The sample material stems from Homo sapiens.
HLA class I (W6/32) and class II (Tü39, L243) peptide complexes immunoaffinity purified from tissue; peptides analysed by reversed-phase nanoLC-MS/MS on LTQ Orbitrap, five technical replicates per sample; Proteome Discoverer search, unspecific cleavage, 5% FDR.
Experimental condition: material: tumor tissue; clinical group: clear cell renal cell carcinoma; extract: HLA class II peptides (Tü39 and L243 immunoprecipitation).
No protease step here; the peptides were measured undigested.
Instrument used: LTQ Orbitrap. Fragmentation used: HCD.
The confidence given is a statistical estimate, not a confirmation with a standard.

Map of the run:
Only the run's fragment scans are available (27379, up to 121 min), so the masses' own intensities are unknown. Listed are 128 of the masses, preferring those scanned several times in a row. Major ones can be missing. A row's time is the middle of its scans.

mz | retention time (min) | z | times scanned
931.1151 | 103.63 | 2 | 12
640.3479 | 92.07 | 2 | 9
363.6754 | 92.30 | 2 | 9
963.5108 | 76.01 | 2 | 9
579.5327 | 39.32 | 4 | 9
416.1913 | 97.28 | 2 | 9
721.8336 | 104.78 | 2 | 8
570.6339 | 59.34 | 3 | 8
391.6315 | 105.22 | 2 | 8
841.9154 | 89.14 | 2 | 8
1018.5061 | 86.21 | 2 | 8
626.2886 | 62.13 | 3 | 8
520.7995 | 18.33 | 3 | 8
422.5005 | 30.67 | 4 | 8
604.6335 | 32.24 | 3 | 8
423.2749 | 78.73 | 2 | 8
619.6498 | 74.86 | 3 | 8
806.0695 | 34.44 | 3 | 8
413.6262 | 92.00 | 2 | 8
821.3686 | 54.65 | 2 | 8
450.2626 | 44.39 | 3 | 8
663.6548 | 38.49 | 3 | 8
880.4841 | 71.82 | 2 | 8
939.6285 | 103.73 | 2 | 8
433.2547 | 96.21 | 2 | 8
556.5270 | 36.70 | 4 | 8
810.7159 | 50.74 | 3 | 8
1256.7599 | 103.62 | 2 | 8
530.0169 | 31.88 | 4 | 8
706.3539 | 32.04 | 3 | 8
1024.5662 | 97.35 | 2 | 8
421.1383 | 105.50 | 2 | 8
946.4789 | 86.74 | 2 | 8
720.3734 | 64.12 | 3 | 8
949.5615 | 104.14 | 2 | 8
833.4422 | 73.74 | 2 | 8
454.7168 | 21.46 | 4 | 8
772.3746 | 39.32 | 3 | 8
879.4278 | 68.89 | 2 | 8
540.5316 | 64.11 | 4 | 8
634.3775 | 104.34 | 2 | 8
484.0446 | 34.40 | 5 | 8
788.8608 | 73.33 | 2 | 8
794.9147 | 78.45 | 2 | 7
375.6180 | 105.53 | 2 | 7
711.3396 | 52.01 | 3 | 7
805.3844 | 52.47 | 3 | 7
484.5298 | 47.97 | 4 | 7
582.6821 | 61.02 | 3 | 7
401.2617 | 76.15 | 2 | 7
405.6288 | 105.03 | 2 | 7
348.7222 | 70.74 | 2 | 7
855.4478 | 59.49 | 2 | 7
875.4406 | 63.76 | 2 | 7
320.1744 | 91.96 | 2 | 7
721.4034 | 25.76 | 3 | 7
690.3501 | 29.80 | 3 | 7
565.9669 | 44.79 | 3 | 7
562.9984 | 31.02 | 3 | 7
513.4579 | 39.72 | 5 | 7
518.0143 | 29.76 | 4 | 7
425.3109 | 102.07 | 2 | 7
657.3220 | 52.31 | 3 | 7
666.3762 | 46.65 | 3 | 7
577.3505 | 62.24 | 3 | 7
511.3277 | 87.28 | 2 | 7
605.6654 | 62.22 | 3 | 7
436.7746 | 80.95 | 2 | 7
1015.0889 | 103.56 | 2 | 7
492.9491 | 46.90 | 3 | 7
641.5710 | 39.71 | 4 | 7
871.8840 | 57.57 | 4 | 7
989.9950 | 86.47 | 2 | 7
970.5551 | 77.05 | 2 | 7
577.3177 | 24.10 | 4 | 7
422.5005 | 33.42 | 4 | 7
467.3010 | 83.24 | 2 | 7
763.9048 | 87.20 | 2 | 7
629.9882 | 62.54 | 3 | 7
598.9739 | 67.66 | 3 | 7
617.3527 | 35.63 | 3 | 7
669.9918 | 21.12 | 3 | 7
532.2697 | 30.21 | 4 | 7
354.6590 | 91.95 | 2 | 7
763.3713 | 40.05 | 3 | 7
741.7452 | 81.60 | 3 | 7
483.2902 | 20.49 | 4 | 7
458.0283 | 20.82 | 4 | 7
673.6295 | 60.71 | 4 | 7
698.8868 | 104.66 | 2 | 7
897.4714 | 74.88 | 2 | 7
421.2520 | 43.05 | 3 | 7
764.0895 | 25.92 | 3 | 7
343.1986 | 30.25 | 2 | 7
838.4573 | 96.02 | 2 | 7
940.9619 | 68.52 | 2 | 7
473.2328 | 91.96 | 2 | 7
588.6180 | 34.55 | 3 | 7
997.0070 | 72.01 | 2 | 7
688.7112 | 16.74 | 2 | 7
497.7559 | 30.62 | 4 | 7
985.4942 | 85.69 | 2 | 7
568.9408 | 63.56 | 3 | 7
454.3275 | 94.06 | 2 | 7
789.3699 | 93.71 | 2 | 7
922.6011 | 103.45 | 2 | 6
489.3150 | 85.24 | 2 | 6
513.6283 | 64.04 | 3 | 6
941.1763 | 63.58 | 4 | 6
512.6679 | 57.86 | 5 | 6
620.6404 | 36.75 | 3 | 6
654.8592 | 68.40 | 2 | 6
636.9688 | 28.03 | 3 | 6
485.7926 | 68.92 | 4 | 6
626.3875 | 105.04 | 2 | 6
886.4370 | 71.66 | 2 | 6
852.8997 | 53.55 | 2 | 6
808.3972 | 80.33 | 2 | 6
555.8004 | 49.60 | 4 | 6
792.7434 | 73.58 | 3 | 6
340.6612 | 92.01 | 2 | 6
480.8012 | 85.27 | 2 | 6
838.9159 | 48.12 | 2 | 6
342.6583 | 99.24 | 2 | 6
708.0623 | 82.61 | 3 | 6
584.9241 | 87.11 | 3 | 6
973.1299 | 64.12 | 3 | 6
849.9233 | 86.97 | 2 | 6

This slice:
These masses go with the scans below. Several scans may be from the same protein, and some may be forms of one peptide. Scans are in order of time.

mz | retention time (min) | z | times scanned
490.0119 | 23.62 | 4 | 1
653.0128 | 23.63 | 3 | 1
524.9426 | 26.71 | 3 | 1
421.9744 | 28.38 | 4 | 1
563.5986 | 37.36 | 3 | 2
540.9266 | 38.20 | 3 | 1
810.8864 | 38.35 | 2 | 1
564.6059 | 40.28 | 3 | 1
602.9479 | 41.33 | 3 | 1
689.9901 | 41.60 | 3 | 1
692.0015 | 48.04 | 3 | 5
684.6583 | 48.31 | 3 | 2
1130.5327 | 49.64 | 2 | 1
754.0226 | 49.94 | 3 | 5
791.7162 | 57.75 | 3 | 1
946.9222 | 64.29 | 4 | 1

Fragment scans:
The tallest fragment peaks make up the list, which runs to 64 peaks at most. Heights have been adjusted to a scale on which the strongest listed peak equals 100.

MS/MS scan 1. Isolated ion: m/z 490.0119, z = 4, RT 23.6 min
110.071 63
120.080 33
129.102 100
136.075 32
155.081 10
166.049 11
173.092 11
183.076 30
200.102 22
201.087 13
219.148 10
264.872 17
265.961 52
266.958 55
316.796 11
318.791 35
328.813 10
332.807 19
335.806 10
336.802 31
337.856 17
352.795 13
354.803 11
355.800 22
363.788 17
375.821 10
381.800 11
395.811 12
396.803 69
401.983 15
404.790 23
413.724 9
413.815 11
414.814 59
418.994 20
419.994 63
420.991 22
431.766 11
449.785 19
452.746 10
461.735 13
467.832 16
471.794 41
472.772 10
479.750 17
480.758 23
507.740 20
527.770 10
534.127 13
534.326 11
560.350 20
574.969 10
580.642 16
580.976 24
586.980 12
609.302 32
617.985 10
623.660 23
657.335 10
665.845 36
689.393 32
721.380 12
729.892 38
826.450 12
Annotation:
  560.350 y5
  689.393 y6
  826.450 y7
  413.724 y7^2
  527.770 y9^2
  609.302 y10^2
  665.845 y11^2
  729.892 y12^2
  200.102 b2
  129.102 y1-18
  657.335 y11-17^2
  721.380 y12-17^2
  183.076 b2-17
  110.071 H immonium
  136.075 Y immonium
Candidate sequences:
1) AQEAVKLYNNHEIRSGK (99%)
Source protein: Heterogeneous nuclear ribonucleoprotein Q (SYNCRIP, O60506)

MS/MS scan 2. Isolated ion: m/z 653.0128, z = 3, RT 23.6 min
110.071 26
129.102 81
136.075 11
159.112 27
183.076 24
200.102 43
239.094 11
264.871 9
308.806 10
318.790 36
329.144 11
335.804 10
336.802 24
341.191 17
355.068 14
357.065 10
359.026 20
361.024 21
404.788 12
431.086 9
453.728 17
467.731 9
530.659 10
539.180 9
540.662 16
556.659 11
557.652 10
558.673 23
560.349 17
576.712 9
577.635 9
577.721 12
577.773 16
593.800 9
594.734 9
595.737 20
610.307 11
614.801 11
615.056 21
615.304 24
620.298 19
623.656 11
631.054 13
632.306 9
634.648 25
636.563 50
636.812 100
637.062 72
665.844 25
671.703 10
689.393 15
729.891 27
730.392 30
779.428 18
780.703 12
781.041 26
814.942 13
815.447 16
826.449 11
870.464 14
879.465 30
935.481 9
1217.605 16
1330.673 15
Same neutral mass as scan 1, at another charge and at about the same time. Shared peaks include scan 1's b2, y5, y6, y7, y11^2 and y12^2.
Annotation:
  560.349 y5
  689.393 y6
  826.449 y7
  1217.605 y10
  1330.673 y11
  665.844 y11^2
  729.891 y12^2
  779.428 y13^2
  814.942 y14^2
  879.465 y15^2
  200.102 b2
  329.144 b3
  129.102 y1-18
  870.464 y15-18^2
  183.076 b2-17
  110.071 H immonium
  136.075 Y immonium
  730.392 y12^2+i
  815.447 y14^2+i
Candidate sequences:
1) AQEAVKLYNNHEIRSGK (99%)
Source protein: Heterogeneous nuclear ribonucleoprotein Q (SYNCRIP, O60506)

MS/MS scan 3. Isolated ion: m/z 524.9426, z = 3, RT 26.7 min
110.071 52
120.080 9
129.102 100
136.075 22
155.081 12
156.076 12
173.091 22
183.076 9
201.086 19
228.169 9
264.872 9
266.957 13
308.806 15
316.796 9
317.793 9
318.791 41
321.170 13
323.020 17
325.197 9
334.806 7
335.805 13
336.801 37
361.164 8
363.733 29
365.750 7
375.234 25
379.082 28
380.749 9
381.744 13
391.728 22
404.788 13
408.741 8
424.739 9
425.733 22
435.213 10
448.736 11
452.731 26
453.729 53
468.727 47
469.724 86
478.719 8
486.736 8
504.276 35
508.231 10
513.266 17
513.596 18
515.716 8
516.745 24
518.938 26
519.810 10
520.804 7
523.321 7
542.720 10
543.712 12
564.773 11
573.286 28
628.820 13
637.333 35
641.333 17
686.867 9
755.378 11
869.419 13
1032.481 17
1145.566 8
Annotation:
  375.234 y3
  504.276 y4
  641.333 y5
  321.170 y5^2
  755.378 y6
  869.419 y7
  435.213 y7^2
  1032.481 y8
  516.745 y8^2
  1145.566 y9
  573.286 y9^2
  637.333 y10^2
  686.867 y11^2
  201.086 b2
  508.231 y8-17^2
  564.773 y9-17^2
  628.820 y10-17^2
  183.076 b2-18
  523.321 b5-18
  173.091 a2
  518.938 p-18^3
  110.071 H immonium
  136.075 Y immonium
Candidate sequences:
1) EAVKLYNNHEIRS (99%)
Source protein: Heterogeneous nuclear ribonucleoprotein Q (SYNCRIP, O60506)

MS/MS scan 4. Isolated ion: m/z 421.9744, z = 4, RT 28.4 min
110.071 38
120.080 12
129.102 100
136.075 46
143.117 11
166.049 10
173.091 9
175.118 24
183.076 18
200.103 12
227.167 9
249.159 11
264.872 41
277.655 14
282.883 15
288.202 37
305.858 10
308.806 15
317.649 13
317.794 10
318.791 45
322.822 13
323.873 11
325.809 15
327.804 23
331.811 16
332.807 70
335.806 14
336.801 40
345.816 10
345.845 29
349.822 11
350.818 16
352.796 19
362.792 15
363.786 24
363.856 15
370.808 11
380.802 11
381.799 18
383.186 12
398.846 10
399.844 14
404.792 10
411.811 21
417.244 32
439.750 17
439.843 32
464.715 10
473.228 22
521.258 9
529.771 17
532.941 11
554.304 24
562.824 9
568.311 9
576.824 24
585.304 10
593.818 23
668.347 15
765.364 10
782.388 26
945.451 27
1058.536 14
Relative to scan 2, the neutral mass is about 272.15 Da lighter. Recurring here: that scan's b2. Shifted by that mass: that scan's y5 to 288.202 (y2 here), y6 to 417.244 (y3 here), y7 to 554.304 (y4 here), y10 to 945.451 (y7 here), y11 to 1058.536 (y8 here).
Annotation:
  175.118 y1
  288.202 y2
  417.244 y3
  554.304 y4
  277.655 y4^2
  668.347 y5
  782.388 y6
  945.451 y7
  473.228 y7^2
  1058.536 y8
  529.771 y8^2
  593.818 y9^2
  200.103 b2
  765.364 y6-17
  383.186 y6-17^2
  464.715 y7-17^2
  521.258 y8-17^2
  585.304 y9-17^2
  183.076 b2-17
  110.071 H immonium
  136.075 Y immonium
Candidate sequences:
1) AQEAVKLYNNHEIR (99%)
Source protein: Heterogeneous nuclear ribonucleoprotein Q (SYNCRIP, O60506)

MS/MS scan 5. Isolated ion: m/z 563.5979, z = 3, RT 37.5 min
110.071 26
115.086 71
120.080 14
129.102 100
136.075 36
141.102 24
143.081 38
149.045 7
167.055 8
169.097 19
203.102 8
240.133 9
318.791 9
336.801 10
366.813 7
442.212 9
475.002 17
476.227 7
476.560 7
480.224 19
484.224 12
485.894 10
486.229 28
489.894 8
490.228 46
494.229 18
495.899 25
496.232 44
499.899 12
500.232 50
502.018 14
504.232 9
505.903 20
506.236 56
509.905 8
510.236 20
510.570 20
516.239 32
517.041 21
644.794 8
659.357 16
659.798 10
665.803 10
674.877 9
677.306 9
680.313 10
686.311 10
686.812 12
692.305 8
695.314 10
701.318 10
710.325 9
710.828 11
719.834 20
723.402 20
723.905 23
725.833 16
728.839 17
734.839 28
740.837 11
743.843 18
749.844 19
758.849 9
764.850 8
Annotation:
  203.102 y2
  516.239 y17^3
  143.081 b2
  240.133 b3
  680.313 y7-18
  115.086 a2
Candidate sequences:
1) AAPAAPDGADPGEAPTPPS (40%)
2) something unlisted (60%)
Source protein: Probable G-protein coupled receptor 153 (GPR153, Q6NV75), if the peptide is right

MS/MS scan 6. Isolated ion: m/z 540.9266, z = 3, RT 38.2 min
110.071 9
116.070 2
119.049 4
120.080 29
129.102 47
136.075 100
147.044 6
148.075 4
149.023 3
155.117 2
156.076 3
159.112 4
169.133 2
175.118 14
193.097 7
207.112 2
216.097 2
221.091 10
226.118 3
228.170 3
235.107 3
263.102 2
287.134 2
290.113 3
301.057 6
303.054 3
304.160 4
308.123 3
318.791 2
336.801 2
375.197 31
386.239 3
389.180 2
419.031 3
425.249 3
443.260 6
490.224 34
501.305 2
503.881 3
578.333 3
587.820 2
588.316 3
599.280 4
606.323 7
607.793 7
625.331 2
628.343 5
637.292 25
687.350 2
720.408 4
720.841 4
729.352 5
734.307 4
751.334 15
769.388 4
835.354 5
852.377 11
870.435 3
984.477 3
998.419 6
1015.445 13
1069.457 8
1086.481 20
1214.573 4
Annotation:
  175.118 y1
  304.160 y2
  375.197 y3
  490.224 y4
  637.292 y5
  751.334 y6
  852.377 y7
  1015.445 y8
  1086.481 y9
  1214.573 y10
  607.793 y10^2
  729.352 y13^2
  221.091 b2
  308.123 b3
  606.323 b6
  769.388 b7
  870.435 b8
  984.477 b9
  287.134 y2-17
  734.307 y6-17
  835.354 y7-17
  998.419 y8-17
  1069.457 y9-17
  599.280 y10-17^2
  720.841 y13-17^2
  290.113 b3-18
  389.180 b4-18
  588.316 b6-18
  193.097 a2
  207.112 int. AY-28
  216.097 int. TN
  228.170 int. VK
  235.107 int. AY
  263.102 int. FD
  386.239 int. SVKA
  120.080 F immonium
  136.075 Y immonium
Candidate sequences:
1) YGSVKAYTNFDAER (99%)
Source protein: Annexin A2 (ANXA2, P07355) (or a close relative)

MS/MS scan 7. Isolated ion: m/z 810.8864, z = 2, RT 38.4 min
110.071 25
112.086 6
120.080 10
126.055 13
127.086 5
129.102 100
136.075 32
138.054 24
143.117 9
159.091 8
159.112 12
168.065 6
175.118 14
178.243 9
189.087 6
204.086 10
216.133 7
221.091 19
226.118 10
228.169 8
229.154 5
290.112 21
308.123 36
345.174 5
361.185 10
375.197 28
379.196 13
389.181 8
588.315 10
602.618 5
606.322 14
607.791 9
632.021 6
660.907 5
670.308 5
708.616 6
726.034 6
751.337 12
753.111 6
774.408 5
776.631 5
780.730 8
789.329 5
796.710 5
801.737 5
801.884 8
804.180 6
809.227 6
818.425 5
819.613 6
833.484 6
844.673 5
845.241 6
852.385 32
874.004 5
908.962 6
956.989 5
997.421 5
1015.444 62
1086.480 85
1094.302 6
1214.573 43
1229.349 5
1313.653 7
The same neutral mass as scan 6, in a different charge state and at about the same time. Recurring here: scan 6's y1, y3, y6, y7, y8, y9, y10 and y10^2.
Annotation:
  175.118 y1
  375.197 y3
  751.337 y6
  852.385 y7
  1015.444 y8
  1086.480 y9
  1214.573 y10
  607.791 y10^2
  1313.653 y11
  221.091 b2
  308.123 b3
  606.322 b6
  290.112 b3-18
  389.181 b4-18
  588.315 b6-18
  801.884 p-18^2
  228.169 int. VK
  112.086 R-17 immonium
  120.080 F immonium
  136.075 Y immonium
Candidate sequences:
1) YGSVKAYTNFDAER (99%)
Source protein: Annexin A2 (ANXA2, P07355) (or a close relative)

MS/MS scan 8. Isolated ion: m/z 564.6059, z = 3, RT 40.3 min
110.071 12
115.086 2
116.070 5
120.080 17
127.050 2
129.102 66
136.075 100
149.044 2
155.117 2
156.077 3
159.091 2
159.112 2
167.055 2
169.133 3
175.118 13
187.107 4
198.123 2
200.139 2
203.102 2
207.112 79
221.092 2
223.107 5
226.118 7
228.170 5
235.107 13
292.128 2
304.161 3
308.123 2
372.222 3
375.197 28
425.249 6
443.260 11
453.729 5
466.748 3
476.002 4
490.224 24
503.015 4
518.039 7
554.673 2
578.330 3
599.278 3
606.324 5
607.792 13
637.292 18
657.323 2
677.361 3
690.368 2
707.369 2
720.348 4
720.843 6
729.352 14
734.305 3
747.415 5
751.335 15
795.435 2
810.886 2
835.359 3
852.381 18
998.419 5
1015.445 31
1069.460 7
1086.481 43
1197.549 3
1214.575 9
Against scan 7, the neutral mass is about 71.04 Da heavier. Shared peaks include scan 7's y1, y3, y6, y7, y8, y9, y10 and y10^2. Moved by the same mass: scan 7's b2 to 292.128 (b3 here), b6 to 677.361 (b7 here).
Annotation:
  175.118 y1
  304.161 y2
  375.197 y3
  490.224 y4
  637.292 y5
  751.335 y6
  852.381 y7
  1015.445 y8
  1086.481 y9
  1214.575 y10
  607.792 y10^2
  657.323 y11^2
  729.352 y13^2
  810.886 y14^2
  235.107 b2
  292.128 b3
  606.324 b6
  677.361 b7
  734.305 y6-17
  835.359 y7-17
  998.419 y8-17
  1069.460 y9-17
  1197.549 y10-17
  599.278 y10-17^2
  720.348 y13-18^2
  720.843 y13-17^2
  207.112 a2
  578.330 a6
  159.112 int. SV-28
  187.107 int. SV
  200.139 int. KA
  221.092 int. YG
  228.170 int. VK
  308.123 int. YGS
  372.222 int. GSVK
  120.080 F immonium
  136.075 Y immonium
Candidate sequences:
1) AYGSVKAYTNFDAER (99%)
Source protein: Annexin A2 (ANXA2, P07355) (or a close relative)

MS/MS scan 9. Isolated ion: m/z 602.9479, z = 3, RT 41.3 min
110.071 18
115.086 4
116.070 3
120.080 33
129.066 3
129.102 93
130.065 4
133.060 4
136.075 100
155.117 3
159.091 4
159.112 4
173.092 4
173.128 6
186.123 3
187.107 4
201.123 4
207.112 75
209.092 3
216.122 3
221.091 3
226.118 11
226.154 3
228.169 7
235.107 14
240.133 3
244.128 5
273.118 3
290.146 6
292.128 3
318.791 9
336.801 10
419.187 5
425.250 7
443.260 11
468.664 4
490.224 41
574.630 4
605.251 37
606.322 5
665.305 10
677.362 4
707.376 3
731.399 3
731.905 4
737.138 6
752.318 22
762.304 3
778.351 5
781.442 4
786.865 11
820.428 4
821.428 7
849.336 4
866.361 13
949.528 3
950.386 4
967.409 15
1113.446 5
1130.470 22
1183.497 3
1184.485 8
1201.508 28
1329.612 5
Against scan 8, the neutral mass is about 115.03 Da heavier. Shared peaks include scan 8's b2, b3, b6 and b7. Moved by the same mass: scan 8's y1 to 290.146 (y2 here), y2 to 419.187 (y3 here), y3 to 490.224 (y4 here), y4 to 605.251 (y5 here), y5 to 752.318 (y6 here).
Annotation:
  290.146 y2
  419.187 y3
  490.224 y4
  605.251 y5
  752.318 y6
  866.361 y7
  967.409 y8
  1130.470 y9
  1201.508 y10
  1329.612 y11
  665.305 y11^2
  786.865 y14^2
  235.107 b2
  292.128 b3
  606.322 b6
  677.362 b7
  273.118 y2-17
  849.336 y7-17
  950.386 y8-17
  1113.446 y9-17
  1183.497 y10-18
  1184.485 y10-17
  778.351 y14-17^2
  207.112 a2
  159.112 int. SV-28
  187.107 int. SV
  221.091 int. YG
  226.118 int. GSV-18
  228.169 int. VK
  244.128 int. GSV
  120.080 F immonium
  136.075 Y immonium
Candidate sequences:
1) AYGSVKAYTNFDAERD (99%)
Source protein: Annexin A2 (ANXA2, P07355) (or a close relative)

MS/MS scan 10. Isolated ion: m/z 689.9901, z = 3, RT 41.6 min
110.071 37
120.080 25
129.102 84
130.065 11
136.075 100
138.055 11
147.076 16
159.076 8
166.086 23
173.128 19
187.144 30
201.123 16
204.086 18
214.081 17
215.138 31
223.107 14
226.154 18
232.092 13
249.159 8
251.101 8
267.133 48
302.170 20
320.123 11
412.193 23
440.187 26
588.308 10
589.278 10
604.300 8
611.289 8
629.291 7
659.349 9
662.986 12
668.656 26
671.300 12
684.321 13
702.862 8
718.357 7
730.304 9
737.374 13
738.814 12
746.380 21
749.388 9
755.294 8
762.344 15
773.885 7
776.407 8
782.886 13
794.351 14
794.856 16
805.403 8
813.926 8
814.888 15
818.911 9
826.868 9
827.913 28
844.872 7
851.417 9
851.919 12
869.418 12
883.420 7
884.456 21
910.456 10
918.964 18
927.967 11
Annotation:
  166.086 y1
  267.133 y2
  814.888 y14^2
  883.420 y15^2
  232.092 b3
  440.187 b5
  755.294 b8
  730.304 b14^2
  794.351 b15^2
  844.872 b16^2
  782.886 y14-64^2
  851.417 y15-64^2
  214.081 b3-18
  147.076 a2
  412.193 a5
  668.656 p-64^3
  110.071 H immonium
  120.080 F immonium
  794.856 b15^2+i
  851.919 y15-64^2+i
Candidate sequences:
1) SSGAHGEEGSARM[+15.9949]WKTLTF (98%)
Source protein: Cytochrome c oxidase subunit 6A1, mitochondrial (COX6A1, P12074)

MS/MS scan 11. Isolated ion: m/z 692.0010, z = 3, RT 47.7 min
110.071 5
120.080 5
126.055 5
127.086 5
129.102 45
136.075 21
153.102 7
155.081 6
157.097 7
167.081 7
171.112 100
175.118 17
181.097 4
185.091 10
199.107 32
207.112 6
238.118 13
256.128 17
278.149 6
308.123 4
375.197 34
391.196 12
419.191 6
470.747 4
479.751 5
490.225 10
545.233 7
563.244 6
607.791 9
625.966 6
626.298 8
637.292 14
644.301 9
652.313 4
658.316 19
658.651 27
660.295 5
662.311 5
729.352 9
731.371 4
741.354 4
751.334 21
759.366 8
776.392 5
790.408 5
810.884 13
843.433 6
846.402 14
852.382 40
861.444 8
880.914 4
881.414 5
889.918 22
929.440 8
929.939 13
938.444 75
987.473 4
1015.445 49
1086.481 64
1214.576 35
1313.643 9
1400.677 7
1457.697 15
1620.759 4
Against scan 8, this peptide measures about 382.19 Da heavier. Shared peaks include that scan's y6, y7, y8, y9, y10, y10^2, y13^2 and y14^2.
Annotation:
  175.118 y1
  375.197 y3
  490.225 y4
  637.292 y5
  751.334 y6
  852.382 y7
  1015.445 y8
  1086.481 y9
  1214.576 y10
  607.791 y10^2
  1313.643 y11
  1400.677 y12
  1457.697 y13
  729.352 y13^2
  1620.759 y14
  810.884 y14^2
  846.402 y15^2
  889.918 y16^2
  938.444 y17^2
  625.966 y17^3
  658.316 y18^3
  199.107 b2
  880.914 y16-18^2
  929.440 y17-18^2
  929.939 y17-17^2
  181.097 b2-18
  278.149 b3-18
  171.112 a2
  157.097 int. PS-28
  167.081 int. PS-18
  185.091 int. PS
  238.118 int. PSA-18
  256.128 int. PSA
  308.123 int. YGS
  419.191 int. PSAY
  563.244 int. PSAYGS
  120.080 F immonium
  136.075 Y immonium
  626.298 y17^3+i
  658.651 y18^3+i
  881.414 y16-18^2+i
Candidate sequences:
1) TPPSAYGSVKAYTNFDAER (99%)
Source protein: Annexin A2 (ANXA2, P07355) (or a close relative)

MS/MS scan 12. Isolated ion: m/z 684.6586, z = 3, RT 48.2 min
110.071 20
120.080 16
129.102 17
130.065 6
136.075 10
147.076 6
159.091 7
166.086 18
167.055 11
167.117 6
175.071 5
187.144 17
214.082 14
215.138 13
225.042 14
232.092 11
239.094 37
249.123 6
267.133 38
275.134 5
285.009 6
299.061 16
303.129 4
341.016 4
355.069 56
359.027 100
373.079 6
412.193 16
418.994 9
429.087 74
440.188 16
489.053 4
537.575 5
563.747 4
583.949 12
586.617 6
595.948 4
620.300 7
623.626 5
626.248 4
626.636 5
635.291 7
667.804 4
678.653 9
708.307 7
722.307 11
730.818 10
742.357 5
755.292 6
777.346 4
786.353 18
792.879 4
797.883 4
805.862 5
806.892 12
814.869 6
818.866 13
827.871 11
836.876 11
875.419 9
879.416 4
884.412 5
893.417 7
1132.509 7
Against scan 10, the neutral mass is about 15.99 Da lighter. Shared peaks include that scan's b3, b5, b8, y1 and y2. Moved by the same mass, divided by the ion's charge: scan 10's b14^2 to 722.307, b15^2 to 786.353, b16^2 to 836.876, y14^2 to 806.892, y15^2 to 875.419.
Annotation:
  166.086 y1
  267.133 y2
  806.892 y14^2
  875.419 y15^2
  626.636 y17^3
  175.071 b2
  232.092 b3
  303.129 b4
  440.188 b5
  626.248 b7
  755.292 b8
  563.747 b12^2
  722.307 b14^2
  786.353 b15^2
  836.876 b16^2
  893.417 b17^2
  249.123 y2-18
  797.883 y14-18^2
  214.082 b3-18
  777.346 b15-18^2
  827.871 b16-18^2
  884.412 b17-18^2
  147.076 a2
  275.134 a4
  412.193 a5
  678.653 p-18^3
  110.071 H immonium
  120.080 F immonium
  159.091 W immonium
Candidate sequences:
1) SSGAHGEEGSARMWKTLTF (99%)
Source protein: Cytochrome c oxidase subunit 6A1, mitochondrial (COX6A1, P12074)

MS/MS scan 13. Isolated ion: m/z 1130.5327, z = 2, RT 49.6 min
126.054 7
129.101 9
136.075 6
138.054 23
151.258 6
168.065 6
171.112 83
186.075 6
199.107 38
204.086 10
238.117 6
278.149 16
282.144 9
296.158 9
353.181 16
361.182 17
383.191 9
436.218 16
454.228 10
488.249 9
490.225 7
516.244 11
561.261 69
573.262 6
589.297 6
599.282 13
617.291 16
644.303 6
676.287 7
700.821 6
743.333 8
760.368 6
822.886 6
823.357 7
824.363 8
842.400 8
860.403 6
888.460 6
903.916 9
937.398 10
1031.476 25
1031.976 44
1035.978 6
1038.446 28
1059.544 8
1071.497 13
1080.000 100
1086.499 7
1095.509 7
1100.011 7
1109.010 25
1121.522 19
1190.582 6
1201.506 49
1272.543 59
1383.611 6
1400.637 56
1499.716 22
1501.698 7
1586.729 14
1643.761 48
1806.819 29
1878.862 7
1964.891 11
Against scan 11, this peptide measures about 186.07 Da heavier. Recurring here: that scan's b2. Moved by the same mass: scan 11's y1 to 361.182 (y3 here), y3 to 561.261 (y5 here), y4 to 676.287 (y6 here), y5 to 823.357 (y7 here), y6 to 937.398 (y8 here).
Annotation:
  361.182 y3
  490.225 y4
  561.261 y5
  676.287 y6
  823.357 y7
  937.398 y8
  1038.446 y9
  1201.506 y10
  1272.543 y11
  1400.637 y12
  700.821 y12^2
  1499.716 y13
  1586.729 y14
  1643.761 y15
  1806.819 y16
  903.916 y16^2
  1964.891 y18
  1031.476 y19^2
  1080.000 y20^2
  199.107 b2
  296.158 b3
  383.191 b4
  454.228 b5
  617.291 b6
  1059.544 b11
  1383.611 y12-17
  1071.497 y20-17^2
  278.149 b3-18
  436.218 b5-18
  599.282 b6-18
  743.333 b8-18
  842.400 b9-18
  171.112 a2
  589.297 a6
  1121.522 p-18^2
  282.144 int. PPS
  353.181 int. PPSA
  516.244 int. PPSAY
  573.262 int. PPSAYG
  136.075 Y immonium
  824.363 y7+i
  1031.976 y19^2+i
Candidate sequences:
1) TPPSAYGSVKAYTNFDAERDA (99%)
Source protein: Annexin A2 (ANXA2, P07355) (or a close relative)

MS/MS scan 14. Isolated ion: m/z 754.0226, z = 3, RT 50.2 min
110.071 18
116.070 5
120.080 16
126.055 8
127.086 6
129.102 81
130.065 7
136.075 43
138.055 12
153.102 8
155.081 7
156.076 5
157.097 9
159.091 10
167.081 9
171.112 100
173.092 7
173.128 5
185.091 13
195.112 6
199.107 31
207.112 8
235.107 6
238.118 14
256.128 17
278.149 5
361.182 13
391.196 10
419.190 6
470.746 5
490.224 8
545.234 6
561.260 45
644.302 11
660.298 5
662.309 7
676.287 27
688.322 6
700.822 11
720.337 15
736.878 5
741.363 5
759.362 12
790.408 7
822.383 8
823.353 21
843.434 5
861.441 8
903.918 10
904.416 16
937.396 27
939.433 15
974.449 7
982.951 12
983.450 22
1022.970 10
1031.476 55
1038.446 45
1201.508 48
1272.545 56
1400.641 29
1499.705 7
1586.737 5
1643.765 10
The same neutral mass as scan 13, in a different charge state. Recurring here: scan 13's y11, y12, y12^2, y13, y14, y15, y16^2 and y19^2.
Annotation:
  361.182 y3
  490.224 y4
  561.260 y5
  676.287 y6
  823.353 y7
  937.396 y8
  1038.446 y9
  1201.508 y10
  1272.545 y11
  1400.641 y12
  700.822 y12^2
  1499.705 y13
  1586.737 y14
  1643.765 y15
  822.383 y15^2
  903.918 y16^2
  939.433 y17^2
  982.951 y18^2
  1031.476 y19^2
  720.337 y20^3
  199.107 b2
  1022.970 y19-17^2
  278.149 b3-18
  171.112 a2
  157.097 int. PS-28
  167.081 int. PS-18
  185.091 int. PS
  195.112 int. PP
  207.112 int. AY-28
  235.107 int. AY
  238.118 int. PSA-18
  256.128 int. PSA
  419.190 int. PSAY
  120.080 F immonium
  136.075 Y immonium
  904.416 y16^2+i
  983.450 y18^2+i
Candidate sequences:
1) TPPSAYGSVKAYTNFDAERDA (99%)
Source protein: Annexin A2 (ANXA2, P07355) (or a close relative)

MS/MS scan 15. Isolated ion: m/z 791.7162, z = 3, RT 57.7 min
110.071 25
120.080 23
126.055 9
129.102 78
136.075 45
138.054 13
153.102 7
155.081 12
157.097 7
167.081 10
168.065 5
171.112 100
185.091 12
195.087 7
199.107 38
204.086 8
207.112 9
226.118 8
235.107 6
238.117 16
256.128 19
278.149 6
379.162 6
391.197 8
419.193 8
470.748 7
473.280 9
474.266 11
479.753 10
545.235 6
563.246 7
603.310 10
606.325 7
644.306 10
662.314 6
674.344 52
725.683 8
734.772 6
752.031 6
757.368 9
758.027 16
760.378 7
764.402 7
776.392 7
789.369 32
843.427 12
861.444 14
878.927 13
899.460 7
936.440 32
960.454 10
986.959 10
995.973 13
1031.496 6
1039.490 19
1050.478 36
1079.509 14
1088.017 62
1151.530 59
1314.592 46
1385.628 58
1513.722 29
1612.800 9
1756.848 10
Relative to scan 13, the neutral mass is about 113.08 Da heavier. Shared peaks include that scan's b2. Shifted by that mass: scan 13's y3 to 474.266 (y4 here), y4 to 603.310 (y5 here), y5 to 674.344 (y6 here), y6 to 789.369 (y7 here), y7 to 936.440 (y8 here).
Annotation:
  474.266 y4
  603.310 y5
  674.344 y6
  789.369 y7
  936.440 y8
  1050.478 y9
  1151.530 y10
  1314.592 y11
  1385.628 y12
  1513.722 y13
  757.368 y13^2
  1612.800 y14
  1756.848 y16
  878.927 y16^2
  960.454 y17^2
  995.973 y18^2
  1039.490 y19^2
  1088.017 y20^2
  725.683 y20^3
  758.027 y21^3
  199.107 b2
  986.959 y18-18^2
  1079.509 y20-17^2
  278.149 b3-18
  171.112 a2
  157.097 int. PS-28
  167.081 int. PS-18
  185.091 int. PS
  207.112 int. AY-28
  235.107 int. AY
  238.117 int. PSA-18
  256.128 int. PSA
  379.162 int. YTN
  419.193 int. PSAY
  563.246 int. PSAYGS
  120.080 F immonium
  136.075 Y immonium
Candidate sequences:
1) TPPSAYGSVKAYTNFDAERDAL (99%)
Source protein: Annexin A2 (ANXA2, P07355) (or a close relative)

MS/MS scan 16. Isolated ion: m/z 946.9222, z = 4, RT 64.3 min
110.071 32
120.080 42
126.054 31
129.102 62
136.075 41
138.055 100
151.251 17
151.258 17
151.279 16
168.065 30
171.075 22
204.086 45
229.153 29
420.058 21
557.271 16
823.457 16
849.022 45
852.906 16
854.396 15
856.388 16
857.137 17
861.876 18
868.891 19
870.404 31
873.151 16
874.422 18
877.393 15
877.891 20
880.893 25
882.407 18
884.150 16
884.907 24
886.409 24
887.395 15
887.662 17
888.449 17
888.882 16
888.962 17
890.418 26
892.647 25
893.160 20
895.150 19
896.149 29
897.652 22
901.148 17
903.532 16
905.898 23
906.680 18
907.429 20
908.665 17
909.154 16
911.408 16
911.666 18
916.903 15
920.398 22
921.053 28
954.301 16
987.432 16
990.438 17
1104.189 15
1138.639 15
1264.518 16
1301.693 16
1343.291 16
Annotation: no ion series assigned
Candidate sequences: unidentified

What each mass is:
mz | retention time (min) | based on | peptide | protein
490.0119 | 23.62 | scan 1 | AQEAVKLYNNHEIRSGK | SYNCRIP
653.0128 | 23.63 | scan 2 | AQEAVKLYNNHEIRSGK | SYNCRIP
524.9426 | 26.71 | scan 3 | EAVKLYNNHEIRS | SYNCRIP
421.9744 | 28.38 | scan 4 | AQEAVKLYNNHEIR | SYNCRIP
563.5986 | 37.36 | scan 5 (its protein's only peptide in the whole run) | AAPAAPDGADPGEAPTPPS (only a guess) | GPR153, if the peptide is right (rests on one peptide)
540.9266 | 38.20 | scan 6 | YGSVKAYTNFDAER | ANXA2 (or a close relative)
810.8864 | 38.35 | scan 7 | YGSVKAYTNFDAER | ANXA2 (or a close relative)
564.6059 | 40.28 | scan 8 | AYGSVKAYTNFDAER | ANXA2 (or a close relative)
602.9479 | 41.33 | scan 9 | AYGSVKAYTNFDAERD | ANXA2 (or a close relative)
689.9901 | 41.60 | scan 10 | SSGAHGEEGSARM[+15.9949]WKTLTF | COX6A1
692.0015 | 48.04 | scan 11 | TPPSAYGSVKAYTNFDAER | ANXA2 (or a close relative)
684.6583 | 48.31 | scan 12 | SSGAHGEEGSARMWKTLTF | COX6A1
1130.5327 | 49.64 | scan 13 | TPPSAYGSVKAYTNFDAERDA | ANXA2 (or a close relative)
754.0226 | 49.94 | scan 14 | TPPSAYGSVKAYTNFDAERDA | ANXA2 (or a close relative)
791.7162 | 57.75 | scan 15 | TPPSAYGSVKAYTNFDAERDAL | ANXA2 (or a close relative)
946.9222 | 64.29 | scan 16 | unknown | -

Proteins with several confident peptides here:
- Scans 1, 2, 3 and 4: 3 peptides of Heterogeneous nuclear ribonucleoprotein Q (SYNCRIP, O60506). These scans cover residues 216-232 of its 623 residues.
- Scans 6, 7, 8, 9, 11, 13, 14 and 15: 6 peptides of Annexin A2 (ANXA2, P07355). These scans cover residues 19-40 of its 339 residues. Each could also come from a close relative.